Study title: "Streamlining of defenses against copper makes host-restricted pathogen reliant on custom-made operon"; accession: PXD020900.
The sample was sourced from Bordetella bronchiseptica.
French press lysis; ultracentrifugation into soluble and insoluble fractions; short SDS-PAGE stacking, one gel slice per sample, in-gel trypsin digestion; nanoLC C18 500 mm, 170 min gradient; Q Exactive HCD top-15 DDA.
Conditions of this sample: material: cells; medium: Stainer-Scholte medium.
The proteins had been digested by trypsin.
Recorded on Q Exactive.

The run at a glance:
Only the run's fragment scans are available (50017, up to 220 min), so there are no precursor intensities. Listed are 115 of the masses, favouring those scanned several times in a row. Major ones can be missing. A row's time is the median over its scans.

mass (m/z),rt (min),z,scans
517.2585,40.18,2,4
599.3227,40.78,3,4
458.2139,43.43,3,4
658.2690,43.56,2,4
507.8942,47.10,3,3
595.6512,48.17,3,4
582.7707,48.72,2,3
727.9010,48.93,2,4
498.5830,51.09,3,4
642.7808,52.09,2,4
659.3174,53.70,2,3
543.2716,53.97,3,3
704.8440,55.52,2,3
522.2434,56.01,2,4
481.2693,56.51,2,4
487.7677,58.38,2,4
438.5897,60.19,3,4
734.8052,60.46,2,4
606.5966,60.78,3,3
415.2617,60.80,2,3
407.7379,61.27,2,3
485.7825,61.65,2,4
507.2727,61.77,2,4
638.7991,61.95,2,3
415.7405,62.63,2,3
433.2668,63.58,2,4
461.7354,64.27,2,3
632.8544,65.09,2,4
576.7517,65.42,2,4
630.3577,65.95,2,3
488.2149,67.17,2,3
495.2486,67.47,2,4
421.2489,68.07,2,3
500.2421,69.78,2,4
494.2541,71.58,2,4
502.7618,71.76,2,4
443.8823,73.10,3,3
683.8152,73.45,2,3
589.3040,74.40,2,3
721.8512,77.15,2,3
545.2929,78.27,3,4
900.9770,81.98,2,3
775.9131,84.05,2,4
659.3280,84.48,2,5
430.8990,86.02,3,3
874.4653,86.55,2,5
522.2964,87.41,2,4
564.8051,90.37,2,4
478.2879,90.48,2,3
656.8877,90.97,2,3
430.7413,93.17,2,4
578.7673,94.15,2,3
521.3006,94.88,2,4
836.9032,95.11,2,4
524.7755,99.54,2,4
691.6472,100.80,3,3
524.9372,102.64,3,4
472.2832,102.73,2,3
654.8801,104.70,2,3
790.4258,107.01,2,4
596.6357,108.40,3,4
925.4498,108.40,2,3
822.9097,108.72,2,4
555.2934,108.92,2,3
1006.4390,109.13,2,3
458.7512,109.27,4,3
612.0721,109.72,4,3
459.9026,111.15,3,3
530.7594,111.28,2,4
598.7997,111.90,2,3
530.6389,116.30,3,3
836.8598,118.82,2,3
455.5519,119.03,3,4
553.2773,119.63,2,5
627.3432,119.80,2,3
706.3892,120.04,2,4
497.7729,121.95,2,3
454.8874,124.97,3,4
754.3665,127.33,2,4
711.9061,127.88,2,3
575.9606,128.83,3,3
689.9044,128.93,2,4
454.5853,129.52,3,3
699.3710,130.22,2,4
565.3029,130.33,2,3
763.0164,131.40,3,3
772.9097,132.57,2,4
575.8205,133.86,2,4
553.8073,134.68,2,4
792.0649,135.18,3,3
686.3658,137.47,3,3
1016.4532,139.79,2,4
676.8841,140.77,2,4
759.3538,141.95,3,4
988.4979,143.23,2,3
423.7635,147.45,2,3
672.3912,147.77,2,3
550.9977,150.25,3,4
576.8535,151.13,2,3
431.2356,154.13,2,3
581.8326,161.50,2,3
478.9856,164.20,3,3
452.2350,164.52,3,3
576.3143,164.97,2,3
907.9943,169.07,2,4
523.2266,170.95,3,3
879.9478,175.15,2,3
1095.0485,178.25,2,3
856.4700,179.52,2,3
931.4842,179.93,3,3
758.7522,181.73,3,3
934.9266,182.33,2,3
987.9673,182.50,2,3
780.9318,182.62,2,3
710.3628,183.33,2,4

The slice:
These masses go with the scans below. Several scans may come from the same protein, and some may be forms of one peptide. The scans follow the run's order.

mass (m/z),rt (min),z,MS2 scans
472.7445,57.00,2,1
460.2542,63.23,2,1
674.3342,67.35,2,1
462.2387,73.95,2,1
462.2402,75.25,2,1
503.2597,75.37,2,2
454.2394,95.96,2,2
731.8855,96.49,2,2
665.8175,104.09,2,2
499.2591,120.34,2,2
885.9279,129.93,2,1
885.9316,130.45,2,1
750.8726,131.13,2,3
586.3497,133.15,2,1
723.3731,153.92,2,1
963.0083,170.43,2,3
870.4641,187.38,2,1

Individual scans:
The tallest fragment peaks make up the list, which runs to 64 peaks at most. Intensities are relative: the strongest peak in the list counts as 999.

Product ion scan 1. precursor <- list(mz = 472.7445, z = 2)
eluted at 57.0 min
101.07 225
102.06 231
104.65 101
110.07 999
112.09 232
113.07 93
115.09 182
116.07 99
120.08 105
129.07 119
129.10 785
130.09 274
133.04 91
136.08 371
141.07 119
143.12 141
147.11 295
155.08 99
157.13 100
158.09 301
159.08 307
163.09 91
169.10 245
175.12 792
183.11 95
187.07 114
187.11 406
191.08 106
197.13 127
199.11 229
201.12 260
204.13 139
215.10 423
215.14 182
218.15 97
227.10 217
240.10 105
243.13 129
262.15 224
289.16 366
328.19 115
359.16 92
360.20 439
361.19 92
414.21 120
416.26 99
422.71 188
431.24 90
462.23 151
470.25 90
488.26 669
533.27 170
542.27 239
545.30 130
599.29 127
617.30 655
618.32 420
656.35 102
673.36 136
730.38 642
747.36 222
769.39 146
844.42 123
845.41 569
Plausible peptides: {"VDLEQAGGR": "99%"}
Annotated peaks:
m/z 101.07: immonium Q
m/z 102.06: immonium E
m/z 112.09: immonium R-NH3
m/z 158.09: y1-NH3
m/z 175.12: y1
m/z 187.11: a2
m/z 215.10: b2
m/z 289.16: y3
m/z 328.19: b3
m/z 360.20: y4
m/z 488.26: y5
m/z 599.29: y6-H2O
m/z 617.30: y6
m/z 730.38: y7
m/z 845.41: y8

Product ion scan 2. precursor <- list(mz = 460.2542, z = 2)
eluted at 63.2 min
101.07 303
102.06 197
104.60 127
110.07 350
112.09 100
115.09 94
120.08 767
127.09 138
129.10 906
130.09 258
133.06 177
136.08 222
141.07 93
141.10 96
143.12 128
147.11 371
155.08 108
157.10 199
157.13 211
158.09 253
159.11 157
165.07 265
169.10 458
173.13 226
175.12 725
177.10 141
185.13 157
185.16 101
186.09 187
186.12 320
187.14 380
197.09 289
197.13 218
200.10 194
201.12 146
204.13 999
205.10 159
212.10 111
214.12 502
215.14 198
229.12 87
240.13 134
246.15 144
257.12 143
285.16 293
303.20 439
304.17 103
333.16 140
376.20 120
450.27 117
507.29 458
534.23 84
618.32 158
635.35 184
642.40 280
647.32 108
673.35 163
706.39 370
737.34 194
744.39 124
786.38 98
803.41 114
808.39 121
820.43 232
Plausible peptides: {"VNAQGFVGK": "99%"}
Annotated peaks:
m/z 101.07: immonium Q
m/z 120.08: immonium F
m/z 129.10: y1-H2O
m/z 130.09: y1-NH3
m/z 147.11: y1
m/z 186.12: a2
m/z 197.09: b2-NH3
m/z 204.13: y2
m/z 214.12: b2
m/z 257.12: int(AQG)
m/z 285.16: b3
m/z 303.20: y3
m/z 304.17: int(GFV)
m/z 333.16: int(QGF)
m/z 450.27: y4
m/z 507.29: y5
m/z 618.32: y6-NH3
m/z 635.35: y6
m/z 706.39: y7
m/z 803.41: y8-NH3
m/z 820.43: y8

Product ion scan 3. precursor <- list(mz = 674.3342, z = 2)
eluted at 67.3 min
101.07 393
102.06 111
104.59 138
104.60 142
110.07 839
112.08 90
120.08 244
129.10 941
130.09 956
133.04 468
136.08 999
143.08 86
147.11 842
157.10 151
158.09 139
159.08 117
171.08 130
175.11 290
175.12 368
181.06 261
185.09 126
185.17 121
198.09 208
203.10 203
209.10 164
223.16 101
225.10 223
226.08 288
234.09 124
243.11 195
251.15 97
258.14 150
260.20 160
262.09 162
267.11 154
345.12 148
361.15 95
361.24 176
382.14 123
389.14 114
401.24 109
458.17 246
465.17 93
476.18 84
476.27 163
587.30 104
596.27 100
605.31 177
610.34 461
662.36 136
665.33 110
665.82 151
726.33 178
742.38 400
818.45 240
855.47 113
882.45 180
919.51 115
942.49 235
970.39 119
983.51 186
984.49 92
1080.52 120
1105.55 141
Plausible peptides: {"QNYSLHEDTLK": "99%"}
Annotated peaks:
m/z 101.07: a1
m/z 102.06: immonium E
m/z 110.07: immonium H
m/z 129.10: y1-H2O
m/z 130.09: y1-NH3
m/z 136.08: immonium Y
m/z 147.11: y1
m/z 223.16: int(LH-CO)
m/z 225.10: b2-H2O
m/z 226.08: b2-NH3
m/z 243.11: b2
m/z 251.15: int(LH)
m/z 260.20: y2
m/z 267.11: int(HE)
m/z 361.24: y3
m/z 382.14: int(HED)
m/z 389.14: b3-NH3
m/z 476.18: b4-NH3
m/z 476.27: y4
m/z 587.30: y5-H2O
m/z 605.31: y5
m/z 665.33: precursor-H2O(2+)
m/z 665.82: precursor-NH3(2+)
m/z 726.33: b6-NH3
m/z 742.38: y6
m/z 855.47: y7
m/z 942.49: y8
m/z 970.39: b8-NH3
m/z 1105.55: y9

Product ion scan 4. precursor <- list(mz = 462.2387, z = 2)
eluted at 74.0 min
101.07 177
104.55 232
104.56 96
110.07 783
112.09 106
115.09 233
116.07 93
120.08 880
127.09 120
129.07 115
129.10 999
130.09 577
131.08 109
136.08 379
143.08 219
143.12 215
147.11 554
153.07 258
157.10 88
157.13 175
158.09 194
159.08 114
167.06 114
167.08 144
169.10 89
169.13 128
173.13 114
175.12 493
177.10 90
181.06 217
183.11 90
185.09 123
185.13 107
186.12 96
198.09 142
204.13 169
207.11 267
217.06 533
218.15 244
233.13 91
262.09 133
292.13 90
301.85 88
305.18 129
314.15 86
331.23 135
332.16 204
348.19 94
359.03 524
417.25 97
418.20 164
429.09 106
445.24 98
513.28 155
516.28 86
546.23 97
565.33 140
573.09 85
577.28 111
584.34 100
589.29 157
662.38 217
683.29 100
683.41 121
Plausible peptides: {"M(ox)NPSFLAK": "99%"}
Annotated peaks:
m/z 120.08: immonium F
m/z 129.10: y1-H2O
m/z 130.09: y1-NH3
m/z 147.11: y1
m/z 198.09: b2-CH4SO
m/z 218.15: y2
m/z 262.09: b2
m/z 314.15: int(PSF-H2O)
m/z 331.23: y3
m/z 332.16: int(PSF)
m/z 445.24: int(PSFL)
m/z 516.28: int(PSFLA)
m/z 565.33: y5
m/z 662.38: y6
Likely interfering peptide: KGEVVAVIGPSGSGK (3+, m/z 462.27): b2 186.12, y2 204.13, y4 348.19, b6 584.34, y7 589.29, b7 683.41

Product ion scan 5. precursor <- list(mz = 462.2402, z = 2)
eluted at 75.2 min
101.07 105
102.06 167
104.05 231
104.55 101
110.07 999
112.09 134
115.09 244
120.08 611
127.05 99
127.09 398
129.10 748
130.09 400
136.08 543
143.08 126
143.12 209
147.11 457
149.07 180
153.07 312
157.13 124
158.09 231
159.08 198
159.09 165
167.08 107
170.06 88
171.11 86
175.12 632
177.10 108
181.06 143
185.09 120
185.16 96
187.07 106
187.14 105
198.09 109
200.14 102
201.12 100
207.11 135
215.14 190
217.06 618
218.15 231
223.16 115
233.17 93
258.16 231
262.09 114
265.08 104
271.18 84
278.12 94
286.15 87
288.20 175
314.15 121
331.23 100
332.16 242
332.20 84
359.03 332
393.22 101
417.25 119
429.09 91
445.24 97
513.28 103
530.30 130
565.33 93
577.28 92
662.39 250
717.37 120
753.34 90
Same precursor as scan 4. The peaks in common include that scan's b2, y1, y2, y3, y5 and y6.
Plausible peptides: {"M(ox)NPSFLAK": "90%"}
Annotated peaks:
m/z 104.05: immonium M
m/z 120.08: immonium F
m/z 129.10: y1-H2O
m/z 130.09: y1-NH3
m/z 147.11: y1
m/z 198.09: b2-CH4SO
m/z 200.14: y2-H2O
m/z 201.12: y2-NH3
m/z 218.15: y2
m/z 262.09: b2
m/z 331.23: y3
m/z 565.33: y5
m/z 662.39: y6

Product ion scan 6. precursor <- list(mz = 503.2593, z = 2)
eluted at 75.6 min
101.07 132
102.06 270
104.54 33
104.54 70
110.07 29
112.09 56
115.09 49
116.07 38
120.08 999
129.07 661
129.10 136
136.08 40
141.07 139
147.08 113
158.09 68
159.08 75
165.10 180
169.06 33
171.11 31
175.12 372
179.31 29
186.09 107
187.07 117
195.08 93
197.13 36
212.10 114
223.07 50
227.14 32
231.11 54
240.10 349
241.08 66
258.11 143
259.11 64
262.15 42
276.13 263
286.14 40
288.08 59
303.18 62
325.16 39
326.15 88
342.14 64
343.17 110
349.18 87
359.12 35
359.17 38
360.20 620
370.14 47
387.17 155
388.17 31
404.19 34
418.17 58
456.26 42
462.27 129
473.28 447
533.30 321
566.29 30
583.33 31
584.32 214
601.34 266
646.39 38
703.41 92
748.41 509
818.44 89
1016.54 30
Plausible peptides: {"EQFQIGQR": "99%"}
Annotated peaks:
m/z 101.07: immonium Q
m/z 102.06: a1
m/z 112.09: immonium R-NH3
m/z 120.08: immonium F
m/z 158.09: y1-NH3
m/z 171.11: int(IG)
m/z 175.12: y1
m/z 186.09: int(GQ)
m/z 240.10: b2-H2O
m/z 241.08: b2-NH3
m/z 258.11: b2
m/z 276.13: int(QF)
m/z 303.18: y2
m/z 343.17: y3-NH3
m/z 360.20: y3
m/z 387.17: b3-H2O
m/z 404.19: int(QFQ)
m/z 456.26: y4-NH3
m/z 473.28: y4
m/z 584.32: y5-NH3
m/z 601.34: y5
m/z 748.41: y6

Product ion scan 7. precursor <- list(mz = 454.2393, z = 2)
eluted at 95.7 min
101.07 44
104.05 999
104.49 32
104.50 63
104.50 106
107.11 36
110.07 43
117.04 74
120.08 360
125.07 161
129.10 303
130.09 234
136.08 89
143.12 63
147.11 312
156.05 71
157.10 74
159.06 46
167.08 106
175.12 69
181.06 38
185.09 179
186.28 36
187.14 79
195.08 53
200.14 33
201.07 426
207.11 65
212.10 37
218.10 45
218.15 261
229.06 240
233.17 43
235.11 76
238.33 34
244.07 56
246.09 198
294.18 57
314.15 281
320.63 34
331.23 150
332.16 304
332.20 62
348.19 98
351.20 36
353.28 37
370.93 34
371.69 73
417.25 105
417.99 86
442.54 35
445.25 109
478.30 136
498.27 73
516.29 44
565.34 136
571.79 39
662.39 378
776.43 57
Relative to scan 4, this peptide measures about 16.00 Da lighter. Recurring here: scan 4's y1, y2, y3, y5 and y6. Moved by the same mass: that scan's b2 to 246.09.
Plausible peptides: {"MNPSFLAK": "99%"}
Annotated peaks:
m/z 104.05: immonium M
m/z 120.08: immonium F
m/z 129.10: y1-H2O
m/z 130.09: y1-NH3
m/z 147.11: y1
m/z 157.10: int(PS-CO)
m/z 167.08: int(PS-H2O)
m/z 185.09: int(PS)
m/z 200.14: y2-H2O
m/z 207.11: int(SF-CO)
m/z 212.10: int(NP)
m/z 218.10: a2
m/z 218.15: y2
m/z 229.06: b2-NH3
m/z 235.11: int(SF)
m/z 246.09: b2
m/z 314.15: int(PSF-H2O)
m/z 331.23: y3
m/z 332.16: int(PSF)
m/z 332.20: int(FLA)
m/z 348.19: int(SFL)
m/z 445.25: int(PSFL)
m/z 478.30: y4
m/z 516.29: int(PSFLA)
m/z 565.34: y5
m/z 662.39: y6
m/z 776.43: y7

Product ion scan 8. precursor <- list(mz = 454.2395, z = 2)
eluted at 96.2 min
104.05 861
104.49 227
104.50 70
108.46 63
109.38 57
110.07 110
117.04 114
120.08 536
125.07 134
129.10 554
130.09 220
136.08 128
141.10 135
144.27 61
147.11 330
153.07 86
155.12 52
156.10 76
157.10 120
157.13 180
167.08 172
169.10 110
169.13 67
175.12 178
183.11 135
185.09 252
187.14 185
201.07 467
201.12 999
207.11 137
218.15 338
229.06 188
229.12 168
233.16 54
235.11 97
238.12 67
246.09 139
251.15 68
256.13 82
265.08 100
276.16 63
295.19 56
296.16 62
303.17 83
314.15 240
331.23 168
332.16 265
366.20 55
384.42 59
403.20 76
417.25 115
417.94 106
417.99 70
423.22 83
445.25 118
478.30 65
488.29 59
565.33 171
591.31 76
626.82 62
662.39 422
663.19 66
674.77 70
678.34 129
The same precursor as scan 7. Shared peaks include scan 7's b2, y1, y2, y3, y4, y5 and y6.
Plausible peptides: {"MNPSFLAK": "99%"}
Annotated peaks:
m/z 104.05: immonium M
m/z 120.08: immonium F
m/z 129.10: y1-H2O
m/z 130.09: y1-NH3
m/z 147.11: y1
m/z 157.10: int(PS-CO)
m/z 167.08: int(PS-H2O)
m/z 185.09: int(PS)
m/z 201.12: y2-NH3
m/z 207.11: int(SF-CO)
m/z 218.15: y2
m/z 229.06: b2-NH3
m/z 235.11: int(SF)
m/z 246.09: b2
m/z 314.15: int(PSF-H2O)
m/z 331.23: y3
m/z 332.16: int(PSF)
m/z 445.25: int(PSFL)
m/z 478.30: y4
m/z 565.33: y5
m/z 662.39: y6

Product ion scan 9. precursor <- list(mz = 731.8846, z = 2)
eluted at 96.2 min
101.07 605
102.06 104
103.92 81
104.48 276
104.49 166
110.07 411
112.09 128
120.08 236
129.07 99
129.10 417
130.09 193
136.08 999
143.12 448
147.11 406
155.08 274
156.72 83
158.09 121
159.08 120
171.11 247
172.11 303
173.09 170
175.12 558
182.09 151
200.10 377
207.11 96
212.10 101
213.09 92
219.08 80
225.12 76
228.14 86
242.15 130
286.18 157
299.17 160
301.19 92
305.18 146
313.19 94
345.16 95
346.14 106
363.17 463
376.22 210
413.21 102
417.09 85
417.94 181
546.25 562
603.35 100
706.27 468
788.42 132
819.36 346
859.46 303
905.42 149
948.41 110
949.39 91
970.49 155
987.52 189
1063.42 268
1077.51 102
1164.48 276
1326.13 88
Plausible peptides: {"QAYLQAANAGVASAK": "99%"}
Annotated peaks:
m/z 101.07: a1
m/z 129.10: y1-H2O
m/z 130.09: y1-NH3
m/z 136.08: immonium Y
m/z 147.11: y1
m/z 172.11: a2
m/z 182.09: b2-H2O
m/z 200.10: b2
m/z 228.14: int(AGV)
m/z 299.17: int(AGVA)
m/z 305.18: y3
m/z 313.19: int(LQA)
m/z 345.16: b3-H2O
m/z 346.14: b3-NH3
m/z 363.17: b3
m/z 376.22: y4
m/z 603.35: y7
m/z 788.42: y9
m/z 859.46: y10
m/z 970.49: b10-H2O
m/z 987.52: y11

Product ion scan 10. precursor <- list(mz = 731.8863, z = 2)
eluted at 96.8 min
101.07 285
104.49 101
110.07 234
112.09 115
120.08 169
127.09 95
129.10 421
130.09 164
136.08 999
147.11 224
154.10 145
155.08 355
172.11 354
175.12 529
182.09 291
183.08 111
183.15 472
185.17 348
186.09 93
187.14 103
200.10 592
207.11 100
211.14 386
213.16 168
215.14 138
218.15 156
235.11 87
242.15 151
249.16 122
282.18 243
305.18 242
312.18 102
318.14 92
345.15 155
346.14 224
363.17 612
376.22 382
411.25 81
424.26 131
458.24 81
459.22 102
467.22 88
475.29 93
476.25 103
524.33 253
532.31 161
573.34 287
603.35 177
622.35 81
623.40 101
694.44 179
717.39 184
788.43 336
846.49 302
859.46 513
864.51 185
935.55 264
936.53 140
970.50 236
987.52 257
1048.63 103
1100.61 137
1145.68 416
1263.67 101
Same precursor as scan 9. Recurring here: scan 9's b3, y1, y3, y4, y7, y9, y10 and y11.
Plausible peptides: {"QAYLQAANAGVASAK": "99%"}
Annotated peaks:
m/z 101.07: a1
m/z 129.10: y1-H2O
m/z 130.09: y1-NH3
m/z 136.08: immonium Y
m/z 147.11: y1
m/z 172.11: a2
m/z 182.09: b2-H2O
m/z 183.08: b2-NH3
m/z 186.09: int(AN)
m/z 200.10: b2
m/z 207.11: int(AY-CO)
m/z 218.15: y2
m/z 235.11: int(AY)
m/z 242.15: int(LQ)
m/z 305.18: y3
m/z 345.15: b3-H2O
m/z 346.14: b3-NH3
m/z 363.17: b3
m/z 376.22: y4
m/z 458.24: b4-H2O
m/z 459.22: b4-NH3
m/z 475.29: y5
m/z 476.25: b4
m/z 532.31: y6
m/z 603.35: y7
m/z 717.39: y8
m/z 788.43: y9
m/z 859.46: y10
m/z 970.50: y11-NH3
m/z 987.52: y11
m/z 1100.61: y12
m/z 1263.67: y13

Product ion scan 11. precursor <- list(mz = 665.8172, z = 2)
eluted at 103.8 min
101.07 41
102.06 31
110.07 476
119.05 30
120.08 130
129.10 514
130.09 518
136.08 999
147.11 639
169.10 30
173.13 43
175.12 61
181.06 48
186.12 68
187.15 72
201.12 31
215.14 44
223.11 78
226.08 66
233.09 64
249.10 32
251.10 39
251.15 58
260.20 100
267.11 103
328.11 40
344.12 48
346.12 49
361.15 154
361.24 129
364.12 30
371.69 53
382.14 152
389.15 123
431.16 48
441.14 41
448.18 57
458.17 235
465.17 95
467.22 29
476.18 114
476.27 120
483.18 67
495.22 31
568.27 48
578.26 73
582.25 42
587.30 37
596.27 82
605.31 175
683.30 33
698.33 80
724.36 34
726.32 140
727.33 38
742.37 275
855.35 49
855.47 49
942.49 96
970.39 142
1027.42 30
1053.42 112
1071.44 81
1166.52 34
Against scan 3, the neutral mass is about 17.03 Da lighter. Shared peaks include that scan's y1, y2, y3, y4, y5, y6, y7 and y8.
Plausible peptides: {"(pyro)-QNYSLHEDTLK": "99%"}
Annotated peaks:
m/z 101.07: immonium Q
m/z 102.06: immonium E
m/z 110.07: immonium H
m/z 129.10: y1-H2O
m/z 130.09: y1-NH3
m/z 136.08: immonium Y
m/z 147.11: y1
m/z 173.13: int(SL-CO)
m/z 187.15: int(TL-CO)
m/z 201.12: int(SL)
m/z 215.14: int(TL)
m/z 223.11: int(YS-CO)
m/z 226.08: b2
m/z 233.09: int(YS-H2O)
m/z 249.10: int(HE-H2O)
m/z 251.10: int(YS)
m/z 251.15: int(LH)
m/z 260.20: y2
m/z 267.11: int(HE)
m/z 328.11: int(EDT-H2O)
m/z 346.12: int(EDT)
m/z 361.15: a3
m/z 361.24: y3
m/z 364.12: int(HED-H2O)
m/z 371.69: y6(2+)
m/z 382.14: int(HED)
m/z 389.15: b3
m/z 448.18: a4
m/z 458.17: b4-H2O
m/z 467.22: int(SLHE)
m/z 476.18: b4
m/z 476.27: y4
m/z 483.18: int(HEDT)
m/z 495.22: int(LHED)
m/z 587.30: y5-H2O
m/z 605.31: y5
m/z 698.33: a6
m/z 724.36: y6-H2O
m/z 726.32: b6
m/z 742.37: y6
m/z 855.47: y7
m/z 942.49: y8
m/z 970.39: b8
m/z 1053.42: b9-H2O
m/z 1071.44: b9
m/z 1166.52: b10-H2O

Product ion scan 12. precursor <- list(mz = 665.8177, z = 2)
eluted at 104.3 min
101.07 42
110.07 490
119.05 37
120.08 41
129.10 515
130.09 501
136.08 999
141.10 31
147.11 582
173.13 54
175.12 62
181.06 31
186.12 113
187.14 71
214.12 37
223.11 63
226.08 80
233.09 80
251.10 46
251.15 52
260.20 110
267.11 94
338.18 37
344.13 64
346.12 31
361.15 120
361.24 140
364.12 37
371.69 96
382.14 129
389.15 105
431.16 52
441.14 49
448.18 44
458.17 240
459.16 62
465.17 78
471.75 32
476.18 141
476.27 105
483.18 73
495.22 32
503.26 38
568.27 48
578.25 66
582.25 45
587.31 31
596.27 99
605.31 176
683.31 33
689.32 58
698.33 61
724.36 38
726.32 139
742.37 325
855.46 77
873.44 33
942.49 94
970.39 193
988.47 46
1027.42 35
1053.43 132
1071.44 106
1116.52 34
Same precursor as scan 11. Shared peaks include scan 11's y2, y3, y4, y5, y6, y6(2+), y7 and y8.
Plausible peptides: {"(pyro)-QNYSLHEDTLK": "99%"}
Annotated peaks:
m/z 101.07: immonium Q
m/z 110.07: immonium H
m/z 129.10: y1-H2O
m/z 130.09: y1-NH3
m/z 136.08: immonium Y
m/z 147.11: y1
m/z 223.11: int(YS-CO)
m/z 226.08: b2
m/z 233.09: int(YS-H2O)
m/z 251.10: int(YS)
m/z 251.15: int(LH)
m/z 260.20: y2
m/z 267.11: int(HE)
m/z 338.18: int(SLH)
m/z 346.12: int(EDT)
m/z 361.15: a3
m/z 361.24: y3
m/z 364.12: int(HED-H2O)
m/z 371.69: y6(2+)
m/z 382.14: int(HED)
m/z 389.15: b3
m/z 448.18: a4
m/z 458.17: b4-H2O
m/z 459.16: b4-NH3
m/z 471.75: y8(2+)
m/z 476.18: b4
m/z 476.27: y4
m/z 483.18: int(HEDT)
m/z 495.22: int(LHED)
m/z 587.31: y5-H2O
m/z 605.31: y5
m/z 724.36: y6-H2O
m/z 726.32: b6
m/z 742.37: y6
m/z 855.46: y7
m/z 942.49: y8
m/z 970.39: b8
m/z 1053.43: b9-H2O
m/z 1071.44: b9

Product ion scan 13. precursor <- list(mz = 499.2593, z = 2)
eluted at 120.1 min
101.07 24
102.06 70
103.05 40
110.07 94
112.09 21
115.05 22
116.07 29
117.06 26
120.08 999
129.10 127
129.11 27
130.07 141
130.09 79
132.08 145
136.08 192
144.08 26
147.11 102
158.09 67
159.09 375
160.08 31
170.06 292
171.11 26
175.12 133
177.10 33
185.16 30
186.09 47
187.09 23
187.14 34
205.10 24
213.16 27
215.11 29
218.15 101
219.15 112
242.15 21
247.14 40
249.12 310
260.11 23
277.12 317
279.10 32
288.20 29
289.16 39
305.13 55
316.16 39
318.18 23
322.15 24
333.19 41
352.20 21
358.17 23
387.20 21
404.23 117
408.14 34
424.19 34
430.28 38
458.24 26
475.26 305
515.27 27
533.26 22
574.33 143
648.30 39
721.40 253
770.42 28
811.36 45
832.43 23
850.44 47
Plausible peptides: {"FEFVAATGR": "99%"}
Annotated peaks:
m/z 102.06: immonium E
m/z 112.09: immonium R-NH3
m/z 120.08: immonium F
m/z 158.09: y1-NH3
m/z 171.11: int(VA)
m/z 175.12: y1
m/z 215.11: y2-NH3
m/z 219.15: int(FV-CO)
m/z 242.15: int(VAA)
m/z 247.14: int(FV)
m/z 249.12: a2
m/z 277.12: b2
m/z 316.16: y3-NH3
m/z 318.18: int(FVA)
m/z 333.19: y3
m/z 352.20: y7-H2O(2+)
m/z 387.20: y4-NH3
m/z 404.23: y4
m/z 424.19: b3
m/z 458.24: y5-NH3
m/z 475.26: y5
m/z 574.33: y6
m/z 721.40: y7
m/z 832.43: y8-H2O
m/z 850.44: y8

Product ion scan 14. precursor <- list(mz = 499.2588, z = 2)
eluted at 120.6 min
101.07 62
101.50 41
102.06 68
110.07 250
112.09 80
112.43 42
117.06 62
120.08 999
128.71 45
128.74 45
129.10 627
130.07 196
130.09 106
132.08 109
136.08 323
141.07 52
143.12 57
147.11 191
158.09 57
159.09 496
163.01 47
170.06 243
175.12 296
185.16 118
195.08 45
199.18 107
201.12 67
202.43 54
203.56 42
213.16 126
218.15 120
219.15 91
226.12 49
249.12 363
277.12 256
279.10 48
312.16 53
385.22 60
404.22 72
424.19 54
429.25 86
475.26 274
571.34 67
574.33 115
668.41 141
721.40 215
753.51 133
Same precursor as scan 13. The peaks in common include that scan's b2, y1, y4, y5, y6 and y7.
Plausible peptides: {"FEFVAATGR": "99%"}
Annotated peaks:
m/z 102.06: immonium E
m/z 112.09: immonium R-NH3
m/z 120.08: immonium F
m/z 158.09: y1-NH3
m/z 175.12: y1
m/z 249.12: a2
m/z 277.12: b2
m/z 404.22: y4
m/z 475.26: y5
m/z 574.33: y6
m/z 721.40: y7

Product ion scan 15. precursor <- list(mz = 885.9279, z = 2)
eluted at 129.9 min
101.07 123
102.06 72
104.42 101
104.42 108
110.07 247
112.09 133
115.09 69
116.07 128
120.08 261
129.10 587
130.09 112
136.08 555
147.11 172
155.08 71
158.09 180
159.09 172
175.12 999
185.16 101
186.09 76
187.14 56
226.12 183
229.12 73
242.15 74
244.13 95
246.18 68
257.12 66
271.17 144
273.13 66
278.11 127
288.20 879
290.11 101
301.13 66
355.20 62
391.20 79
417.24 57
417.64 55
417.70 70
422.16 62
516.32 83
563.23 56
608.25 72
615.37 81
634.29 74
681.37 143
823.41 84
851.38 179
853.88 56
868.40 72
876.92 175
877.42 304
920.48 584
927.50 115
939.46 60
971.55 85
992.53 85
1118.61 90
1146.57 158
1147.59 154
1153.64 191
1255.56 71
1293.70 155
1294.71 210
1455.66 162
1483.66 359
Plausible peptides: {"GSYNWSRPGYSVELR": "99%"}
Annotated peaks:
m/z 102.06: immonium E
m/z 112.09: immonium R-NH3
m/z 136.08: immonium Y
m/z 155.08: int(PG)
m/z 158.09: y1-NH3
m/z 159.09: immonium W
m/z 175.12: y1
m/z 229.12: int(VE)
m/z 271.17: y2-NH3
m/z 273.13: int(NW-CO)
m/z 278.11: int(YN)
m/z 288.20: y2
m/z 290.11: b3-H2O
m/z 301.13: int(NW)
m/z 417.24: y3
m/z 422.16: b4
m/z 516.32: y4
m/z 608.25: b5
m/z 851.38: b7
m/z 876.92: precursor-H2O(2+)
m/z 877.42: precursor-NH3(2+)
m/z 920.48: y8
m/z 1146.57: y10-NH3
m/z 1255.56: b11
m/z 1455.66: a13
m/z 1483.66: b13

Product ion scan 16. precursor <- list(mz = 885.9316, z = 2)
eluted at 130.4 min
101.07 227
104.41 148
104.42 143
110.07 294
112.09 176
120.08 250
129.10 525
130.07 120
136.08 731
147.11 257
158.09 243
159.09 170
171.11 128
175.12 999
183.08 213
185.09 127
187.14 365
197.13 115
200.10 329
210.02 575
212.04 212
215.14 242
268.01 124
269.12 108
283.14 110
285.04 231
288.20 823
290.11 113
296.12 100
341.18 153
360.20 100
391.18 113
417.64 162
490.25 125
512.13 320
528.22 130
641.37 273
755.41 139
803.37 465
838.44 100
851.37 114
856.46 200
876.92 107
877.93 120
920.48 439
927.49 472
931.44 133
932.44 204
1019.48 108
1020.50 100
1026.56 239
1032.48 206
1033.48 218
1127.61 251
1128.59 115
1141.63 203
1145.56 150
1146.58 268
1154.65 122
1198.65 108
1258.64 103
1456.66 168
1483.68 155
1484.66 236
The same precursor as scan 15. The peaks in common include scan 15's b7, b13, y1, y2 and y8.
Plausible peptides: {"GSYNWSRPGYSVELR": "60%"}
Annotated peaks:
m/z 112.09: immonium R-NH3
m/z 136.08: immonium Y
m/z 158.09: y1-NH3
m/z 159.09: immonium W
m/z 175.12: y1
m/z 288.20: y2
m/z 290.11: b3-H2O
m/z 851.37: b7
m/z 876.92: precursor-H2O(2+)
m/z 920.48: y8
m/z 1146.58: y10-NH3
m/z 1483.68: b13

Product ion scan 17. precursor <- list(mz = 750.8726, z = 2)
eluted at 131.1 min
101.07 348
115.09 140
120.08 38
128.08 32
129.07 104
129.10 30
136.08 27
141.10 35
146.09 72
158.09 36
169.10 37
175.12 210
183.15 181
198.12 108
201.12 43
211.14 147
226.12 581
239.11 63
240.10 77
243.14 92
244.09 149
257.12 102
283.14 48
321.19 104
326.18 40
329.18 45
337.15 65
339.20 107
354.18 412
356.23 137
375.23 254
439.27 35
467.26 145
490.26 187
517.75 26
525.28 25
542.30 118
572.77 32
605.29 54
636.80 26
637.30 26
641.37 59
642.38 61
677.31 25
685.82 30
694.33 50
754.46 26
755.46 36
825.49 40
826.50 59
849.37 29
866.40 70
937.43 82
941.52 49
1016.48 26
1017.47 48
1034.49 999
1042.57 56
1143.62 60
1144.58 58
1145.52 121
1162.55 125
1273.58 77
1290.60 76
Plausible peptides: {"LPQQPANFDDSLR": "99%"}
Annotated peaks:
m/z 101.07: immonium Q
m/z 120.08: immonium F
m/z 141.10: int(PA-CO)
m/z 158.09: y1-NH3
m/z 169.10: int(PA)
m/z 175.12: y1
m/z 183.15: a2
m/z 198.12: int(PQ-CO)
m/z 201.12: int(SL)
m/z 211.14: b2
m/z 226.12: int(PQ)
m/z 257.12: int(QQ)
m/z 283.14: int(PAN)
m/z 321.19: b3-H2O
m/z 339.20: b3
m/z 354.18: int(PQQ)
m/z 375.23: y3
m/z 439.27: a4
m/z 467.26: b4
m/z 490.26: y4
m/z 517.75: y9(2+)
m/z 572.77: y10-H2O(2+)
m/z 605.29: y5
m/z 636.80: y11-H2O(2+)
m/z 637.30: y11-H2O(2+) iso1
m/z 685.82: y12-NH3(2+)
m/z 694.33: y12(2+)
m/z 849.37: y7-NH3
m/z 866.40: y7
m/z 937.43: y8
m/z 1016.48: y9-H2O
m/z 1017.47: y9-NH3
m/z 1034.49: y9
m/z 1145.52: y10-NH3
m/z 1162.55: y10
m/z 1273.58: y11-NH3
m/z 1290.60: y11
Likely interfering peptide: AGDITTDAIVPAQAR (2+, m/z 749.89): b2 129.07, b3 244.09, y5 542.30, y6 641.37, y8 825.49

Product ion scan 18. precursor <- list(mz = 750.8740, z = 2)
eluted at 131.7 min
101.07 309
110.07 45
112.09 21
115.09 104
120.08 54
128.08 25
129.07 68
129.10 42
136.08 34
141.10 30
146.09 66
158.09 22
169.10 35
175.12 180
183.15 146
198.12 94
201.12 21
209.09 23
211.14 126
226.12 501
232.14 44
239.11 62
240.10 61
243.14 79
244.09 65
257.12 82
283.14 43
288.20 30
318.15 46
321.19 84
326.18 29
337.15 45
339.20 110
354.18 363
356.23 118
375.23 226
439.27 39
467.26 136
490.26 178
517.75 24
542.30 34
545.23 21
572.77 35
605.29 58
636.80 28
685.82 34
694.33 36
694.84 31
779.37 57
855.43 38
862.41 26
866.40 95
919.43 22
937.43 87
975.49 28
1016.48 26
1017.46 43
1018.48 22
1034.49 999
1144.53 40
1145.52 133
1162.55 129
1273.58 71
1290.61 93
The same precursor as scan 17. Shared peaks include that scan's y5, y7, y8, y9, y9(2+), y10, y11 and y12(2+).
Plausible peptides: {"LPQQPANFDDSLR": "99%"}
Annotated peaks:
m/z 101.07: immonium Q
m/z 112.09: immonium R-NH3
m/z 120.08: immonium F
m/z 141.10: int(PA-CO)
m/z 158.09: y1-NH3
m/z 169.10: int(PA)
m/z 175.12: y1
m/z 183.15: a2
m/z 198.12: int(PQ-CO)
m/z 201.12: int(SL)
m/z 211.14: b2
m/z 226.12: int(PQ)
m/z 257.12: int(QQ)
m/z 283.14: int(PAN)
m/z 288.20: y2
m/z 321.19: b3-H2O
m/z 339.20: b3
m/z 354.18: int(PQQ)
m/z 375.23: y3
m/z 439.27: a4
m/z 467.26: b4
m/z 490.26: y4
m/z 517.75: y9(2+)
m/z 545.23: int(PANFD)
m/z 572.77: y10-H2O(2+)
m/z 605.29: y5
m/z 636.80: y11-H2O(2+)
m/z 685.82: y12-NH3(2+)
m/z 694.33: y12(2+)
m/z 866.40: y7
m/z 919.43: y8-H2O
m/z 937.43: y8
m/z 1016.48: y9-H2O
m/z 1017.46: y9-NH3
m/z 1034.49: y9
m/z 1144.53: y10-H2O
m/z 1145.52: y10-NH3
m/z 1162.55: y10
m/z 1273.58: y11-NH3
m/z 1290.61: y11

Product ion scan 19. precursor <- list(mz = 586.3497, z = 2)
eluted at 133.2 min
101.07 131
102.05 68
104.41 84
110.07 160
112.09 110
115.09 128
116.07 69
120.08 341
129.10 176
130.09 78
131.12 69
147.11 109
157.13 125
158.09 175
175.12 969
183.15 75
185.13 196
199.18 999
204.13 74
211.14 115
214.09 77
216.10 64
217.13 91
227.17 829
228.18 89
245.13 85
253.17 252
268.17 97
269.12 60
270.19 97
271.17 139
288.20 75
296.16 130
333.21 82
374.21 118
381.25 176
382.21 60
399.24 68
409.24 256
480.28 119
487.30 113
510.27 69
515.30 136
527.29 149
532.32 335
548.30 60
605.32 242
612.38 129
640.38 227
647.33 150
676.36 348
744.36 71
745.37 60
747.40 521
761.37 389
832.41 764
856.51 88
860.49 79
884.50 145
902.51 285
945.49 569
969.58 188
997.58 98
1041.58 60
Plausible peptides: {"LREQIPFLR": "99%"}
Annotated peaks:
m/z 101.07: immonium Q
m/z 102.05: immonium E
m/z 112.09: immonium R-NH3
m/z 120.08: immonium F
m/z 158.09: y1-NH3
m/z 175.12: y1
m/z 253.17: b2-NH3
m/z 270.19: b2
m/z 271.17: y2-NH3
m/z 288.20: y2
m/z 382.21: b3-NH3
m/z 399.24: b3
m/z 510.27: b4-NH3
m/z 515.30: y4-NH3
m/z 527.29: b4
m/z 532.32: y4
m/z 612.38: a5
m/z 640.38: b5
m/z 856.51: a7
m/z 884.50: b7
m/z 902.51: y7
m/z 969.58: a8
m/z 997.58: b8
m/z 1041.58: y8-NH3

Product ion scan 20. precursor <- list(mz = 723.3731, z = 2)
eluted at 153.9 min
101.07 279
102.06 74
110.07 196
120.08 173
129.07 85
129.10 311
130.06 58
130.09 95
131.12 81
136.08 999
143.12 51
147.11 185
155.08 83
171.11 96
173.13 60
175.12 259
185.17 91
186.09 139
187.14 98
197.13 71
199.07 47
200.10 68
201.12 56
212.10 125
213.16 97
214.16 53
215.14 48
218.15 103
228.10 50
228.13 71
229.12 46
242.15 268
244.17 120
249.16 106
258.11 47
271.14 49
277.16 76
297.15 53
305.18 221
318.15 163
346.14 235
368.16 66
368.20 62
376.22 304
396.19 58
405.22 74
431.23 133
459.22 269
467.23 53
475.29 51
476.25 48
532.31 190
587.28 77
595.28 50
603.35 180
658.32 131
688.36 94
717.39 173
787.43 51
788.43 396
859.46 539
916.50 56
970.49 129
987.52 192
Relative to scan 9, the neutral mass is about 17.02 Da lighter. Recurring here: that scan's y1, y3, y4, y7, y9, y10 and y11. Moved by the same mass: scan 9's b3 to 346.14.
Plausible peptides: {"(pyro)-QAYLQAANAGVASAK": "99%"}
Annotated peaks:
m/z 101.07: immonium Q
m/z 129.07: int(AG)
m/z 129.10: y1-H2O
m/z 130.09: y1-NH3
m/z 136.08: immonium Y
m/z 143.12: int(VA-CO)
m/z 147.11: y1
m/z 155.08: a2
m/z 171.11: int(VA)
m/z 186.09: int(AN)
m/z 200.10: int(QA)
m/z 201.12: y2-NH3
m/z 214.16: int(LQ-CO)
m/z 218.15: y2
m/z 228.13: int(AGV)
m/z 242.15: int(LQ)
m/z 249.16: int(YL-CO)
m/z 271.14: int(QAA)
m/z 277.16: int(YL)
m/z 305.18: y3
m/z 318.15: a3
m/z 346.14: b3
m/z 376.22: y4
m/z 405.22: int(YLQ)
m/z 431.23: a4
m/z 459.22: b4
m/z 475.29: y5
m/z 476.25: int(AYLQ)
m/z 532.31: y6
m/z 587.28: b5
m/z 603.35: y7
m/z 658.32: b6
m/z 717.39: y8
m/z 788.43: y9
m/z 859.46: y10
m/z 970.49: y11-NH3
m/z 987.52: y11

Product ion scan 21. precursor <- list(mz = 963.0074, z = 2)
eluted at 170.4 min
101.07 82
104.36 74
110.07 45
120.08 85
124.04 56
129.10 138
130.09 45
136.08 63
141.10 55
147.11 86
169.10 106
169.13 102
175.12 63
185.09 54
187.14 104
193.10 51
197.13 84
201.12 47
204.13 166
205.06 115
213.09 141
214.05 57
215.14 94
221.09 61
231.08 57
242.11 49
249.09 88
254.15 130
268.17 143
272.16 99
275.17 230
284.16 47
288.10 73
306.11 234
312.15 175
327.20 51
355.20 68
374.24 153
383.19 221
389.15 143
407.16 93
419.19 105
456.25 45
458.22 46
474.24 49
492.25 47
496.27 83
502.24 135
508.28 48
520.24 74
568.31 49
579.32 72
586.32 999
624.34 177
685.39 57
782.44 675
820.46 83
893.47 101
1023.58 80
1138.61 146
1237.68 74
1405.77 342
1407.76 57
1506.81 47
Plausible peptides: {"ITGM(ox)TPAVDLQPVPDVAGK": "99%"}
Annotated peaks:
m/z 101.07: immonium Q
m/z 129.10: y1-H2O
m/z 130.09: y1-NH3
m/z 141.10: int(PA-CO)
m/z 147.11: y1
m/z 169.10: int(PA)
m/z 185.09: int(PD-CO)
m/z 187.14: a2
m/z 197.13: b2-H2O
m/z 204.13: y2
m/z 205.06: int(GM(ox))
m/z 213.09: int(PD)
m/z 215.14: b2
m/z 231.08: int(M(ox)T-H2O)
m/z 249.09: int(M(ox)T)
m/z 254.15: b3-H2O
m/z 268.17: int(PAV)
m/z 272.16: b3
m/z 275.17: y3
m/z 288.10: int(TGM(ox)-H2O)
m/z 306.11: int(TGM(ox))
m/z 312.15: int(VPD)
m/z 355.20: b4-CH4SO
m/z 374.24: y4
m/z 383.19: int(PAVD)
m/z 407.16: int(TGM(ox)T)
m/z 419.19: b4
m/z 456.25: b5-CH4SO
m/z 492.25: a5
m/z 496.27: int(PAVDL)
m/z 502.24: b5-H2O
m/z 508.28: int(PVPDV)
m/z 520.24: b5
m/z 568.31: y6-H2O
m/z 579.32: int(PVPDVA)
m/z 586.32: y6
m/z 624.34: b7-CH4SO
m/z 685.39: y7
m/z 782.44: y8
m/z 893.47: y9-NH3
m/z 1023.58: y10
m/z 1138.61: y11
m/z 1237.68: y12
m/z 1405.77: y14
m/z 1506.81: y15

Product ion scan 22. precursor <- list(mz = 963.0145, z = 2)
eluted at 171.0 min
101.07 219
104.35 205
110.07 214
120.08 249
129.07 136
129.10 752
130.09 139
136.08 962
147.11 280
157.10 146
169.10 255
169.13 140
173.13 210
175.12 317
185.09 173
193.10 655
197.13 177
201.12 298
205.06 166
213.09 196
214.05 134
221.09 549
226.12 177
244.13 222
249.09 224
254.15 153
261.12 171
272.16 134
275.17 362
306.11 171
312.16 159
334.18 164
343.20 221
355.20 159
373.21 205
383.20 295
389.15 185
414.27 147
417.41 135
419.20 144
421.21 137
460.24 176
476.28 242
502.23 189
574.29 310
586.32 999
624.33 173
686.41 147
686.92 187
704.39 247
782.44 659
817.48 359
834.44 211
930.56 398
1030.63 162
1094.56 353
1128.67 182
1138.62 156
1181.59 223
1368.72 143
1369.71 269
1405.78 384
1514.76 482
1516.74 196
Same precursor as scan 21. Shared peaks include scan 21's b3, b4, y1, y3, y6, y8, y11 and y14.
Plausible peptides: {"ITGM(ox)TPAVDLQPVPDVAGK": "90%"}
Annotated peaks:
m/z 101.07: immonium Q
m/z 129.10: y1-H2O
m/z 130.09: y1-NH3
m/z 147.11: y1
m/z 197.13: b2-H2O
m/z 254.15: b3-H2O
m/z 272.16: b3
m/z 275.17: y3
m/z 306.11: int(TGM(ox))
m/z 312.16: int(VPD)
m/z 355.20: b4-CH4SO
m/z 383.20: int(PAVD)
m/z 419.20: b4
m/z 502.23: b5-H2O
m/z 586.32: y6
m/z 624.33: b7-CH4SO
m/z 782.44: y8
m/z 1138.62: y11
m/z 1405.78: y14

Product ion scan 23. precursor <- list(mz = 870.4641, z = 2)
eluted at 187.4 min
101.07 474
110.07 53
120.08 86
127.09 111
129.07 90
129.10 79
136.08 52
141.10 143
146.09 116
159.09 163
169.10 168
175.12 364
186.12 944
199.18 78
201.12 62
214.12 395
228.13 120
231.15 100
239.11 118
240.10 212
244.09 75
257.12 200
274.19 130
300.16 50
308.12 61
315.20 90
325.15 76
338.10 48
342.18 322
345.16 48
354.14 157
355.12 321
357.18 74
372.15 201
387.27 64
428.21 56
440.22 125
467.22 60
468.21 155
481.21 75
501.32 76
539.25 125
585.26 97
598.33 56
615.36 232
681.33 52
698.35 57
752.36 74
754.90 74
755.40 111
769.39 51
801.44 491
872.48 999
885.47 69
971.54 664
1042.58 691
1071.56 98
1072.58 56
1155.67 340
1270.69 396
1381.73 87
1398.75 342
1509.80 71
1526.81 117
Plausible peptides: {"NVQQDLAVAWNNIVR": "99%"}
Annotated peaks:
m/z 101.07: immonium Q
m/z 159.09: immonium W
m/z 175.12: y1
m/z 186.12: a2
m/z 214.12: b2
m/z 228.13: int(VQ)
m/z 244.09: int(QD)
m/z 257.12: int(QQ)
m/z 274.19: y2
m/z 300.16: int(DLA)
m/z 325.15: b3-NH3
m/z 342.18: b3
m/z 357.18: int(QDL)
m/z 372.15: int(QQD)
m/z 387.27: y3
m/z 428.21: int(QDLA)
m/z 501.32: y4
m/z 585.26: b5
m/z 598.33: y5-NH3
m/z 615.36: y5
m/z 681.33: b6-NH3
m/z 698.35: b6
m/z 752.36: b7-NH3
m/z 754.90: y13-H2O(2+)
m/z 755.40: y13-H2O(2+) iso1
m/z 769.39: b7
m/z 801.44: y6
m/z 872.48: y7
m/z 971.54: y8
m/z 1042.58: y9
m/z 1155.67: y10
m/z 1270.69: y11
m/z 1381.73: y12-NH3
m/z 1398.75: y12
m/z 1509.80: y13-NH3
m/z 1526.81: y13

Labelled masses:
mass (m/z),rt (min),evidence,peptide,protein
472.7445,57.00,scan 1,VDLEQAGGR,"Type I secretion outer membrane protein, TolC family (A0ABR4RHT0)"
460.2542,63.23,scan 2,VNAQGFVGK,"Type I secretion outer membrane protein, TolC family (A0ABR4RHT0)"
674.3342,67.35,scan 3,QNYSLHEDTLK,"Type I secretion outer membrane protein, TolC family (A0ABR4RHT0)"
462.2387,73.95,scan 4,M(ox)NPSFLAK,"Type I secretion outer membrane protein, TolC family (A0ABR4RHT0)"
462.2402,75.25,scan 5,M(ox)NPSFLAK,"Type I secretion outer membrane protein, TolC family (A0ABR4RHT0)"
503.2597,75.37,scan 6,EQFQIGQR,"Type I secretion outer membrane protein, TolC family (A0ABR4RHT0)"
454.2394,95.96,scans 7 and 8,MNPSFLAK,"Type I secretion outer membrane protein, TolC family (A0ABR4RHT0)"
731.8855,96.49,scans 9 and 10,QAYLQAANAGVASAK,"Type I secretion outer membrane protein, TolC family (A0ABR4RHT0)"
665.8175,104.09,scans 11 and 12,(pyro)-QNYSLHEDTLK,"Type I secretion outer membrane protein, TolC family (A0ABR4RHT0)"
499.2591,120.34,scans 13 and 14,FEFVAATGR,"Type I secretion outer membrane protein, TolC family (A0ABR4RHT0)"
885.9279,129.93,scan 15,GSYNWSRPGYSVELR,"Type I secretion outer membrane protein, TolC family (A0ABR4RHT0)"
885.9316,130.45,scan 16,GSYNWSRPGYSVELR (uncertain),"Type I secretion outer membrane protein, TolC family (A0ABR4RHT0), if the peptide is right"
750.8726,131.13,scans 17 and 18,LPQQPANFDDSLR,"Type I secretion outer membrane protein, TolC family (A0ABR4RHT0)"
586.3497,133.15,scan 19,LREQIPFLR,"Type I secretion outer membrane protein, TolC family (A0ABR4RHT0)"
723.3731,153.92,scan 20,(pyro)-QAYLQAANAGVASAK,"Type I secretion outer membrane protein, TolC family (A0ABR4RHT0)"
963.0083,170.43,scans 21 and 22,ITGM(ox)TPAVDLQPVPDVAGK,"Type I secretion outer membrane protein, TolC family (A0ABR4RHT0)"
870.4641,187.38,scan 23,NVQQDLAVAWNNIVR,"Type I secretion outer membrane protein, TolC family (A0ABR4RHT0)"

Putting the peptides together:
- Scans 1, 2, 3, 4, 5, 6, 7, 8, 9, 10, 11, 12, 13, 14, 15, 17, 18, 19, 20, 21, 22 and 23: 12 peptides of Type I secretion outer membrane protein, TolC family (L490_0946, A0ABR4RHT0). These scans cover residues 70-78, 88-102, 159-169, 183-191, 216-270, 277-285, 340-363 and 378-385 of its 489 residues. Scan 16 may belong here too.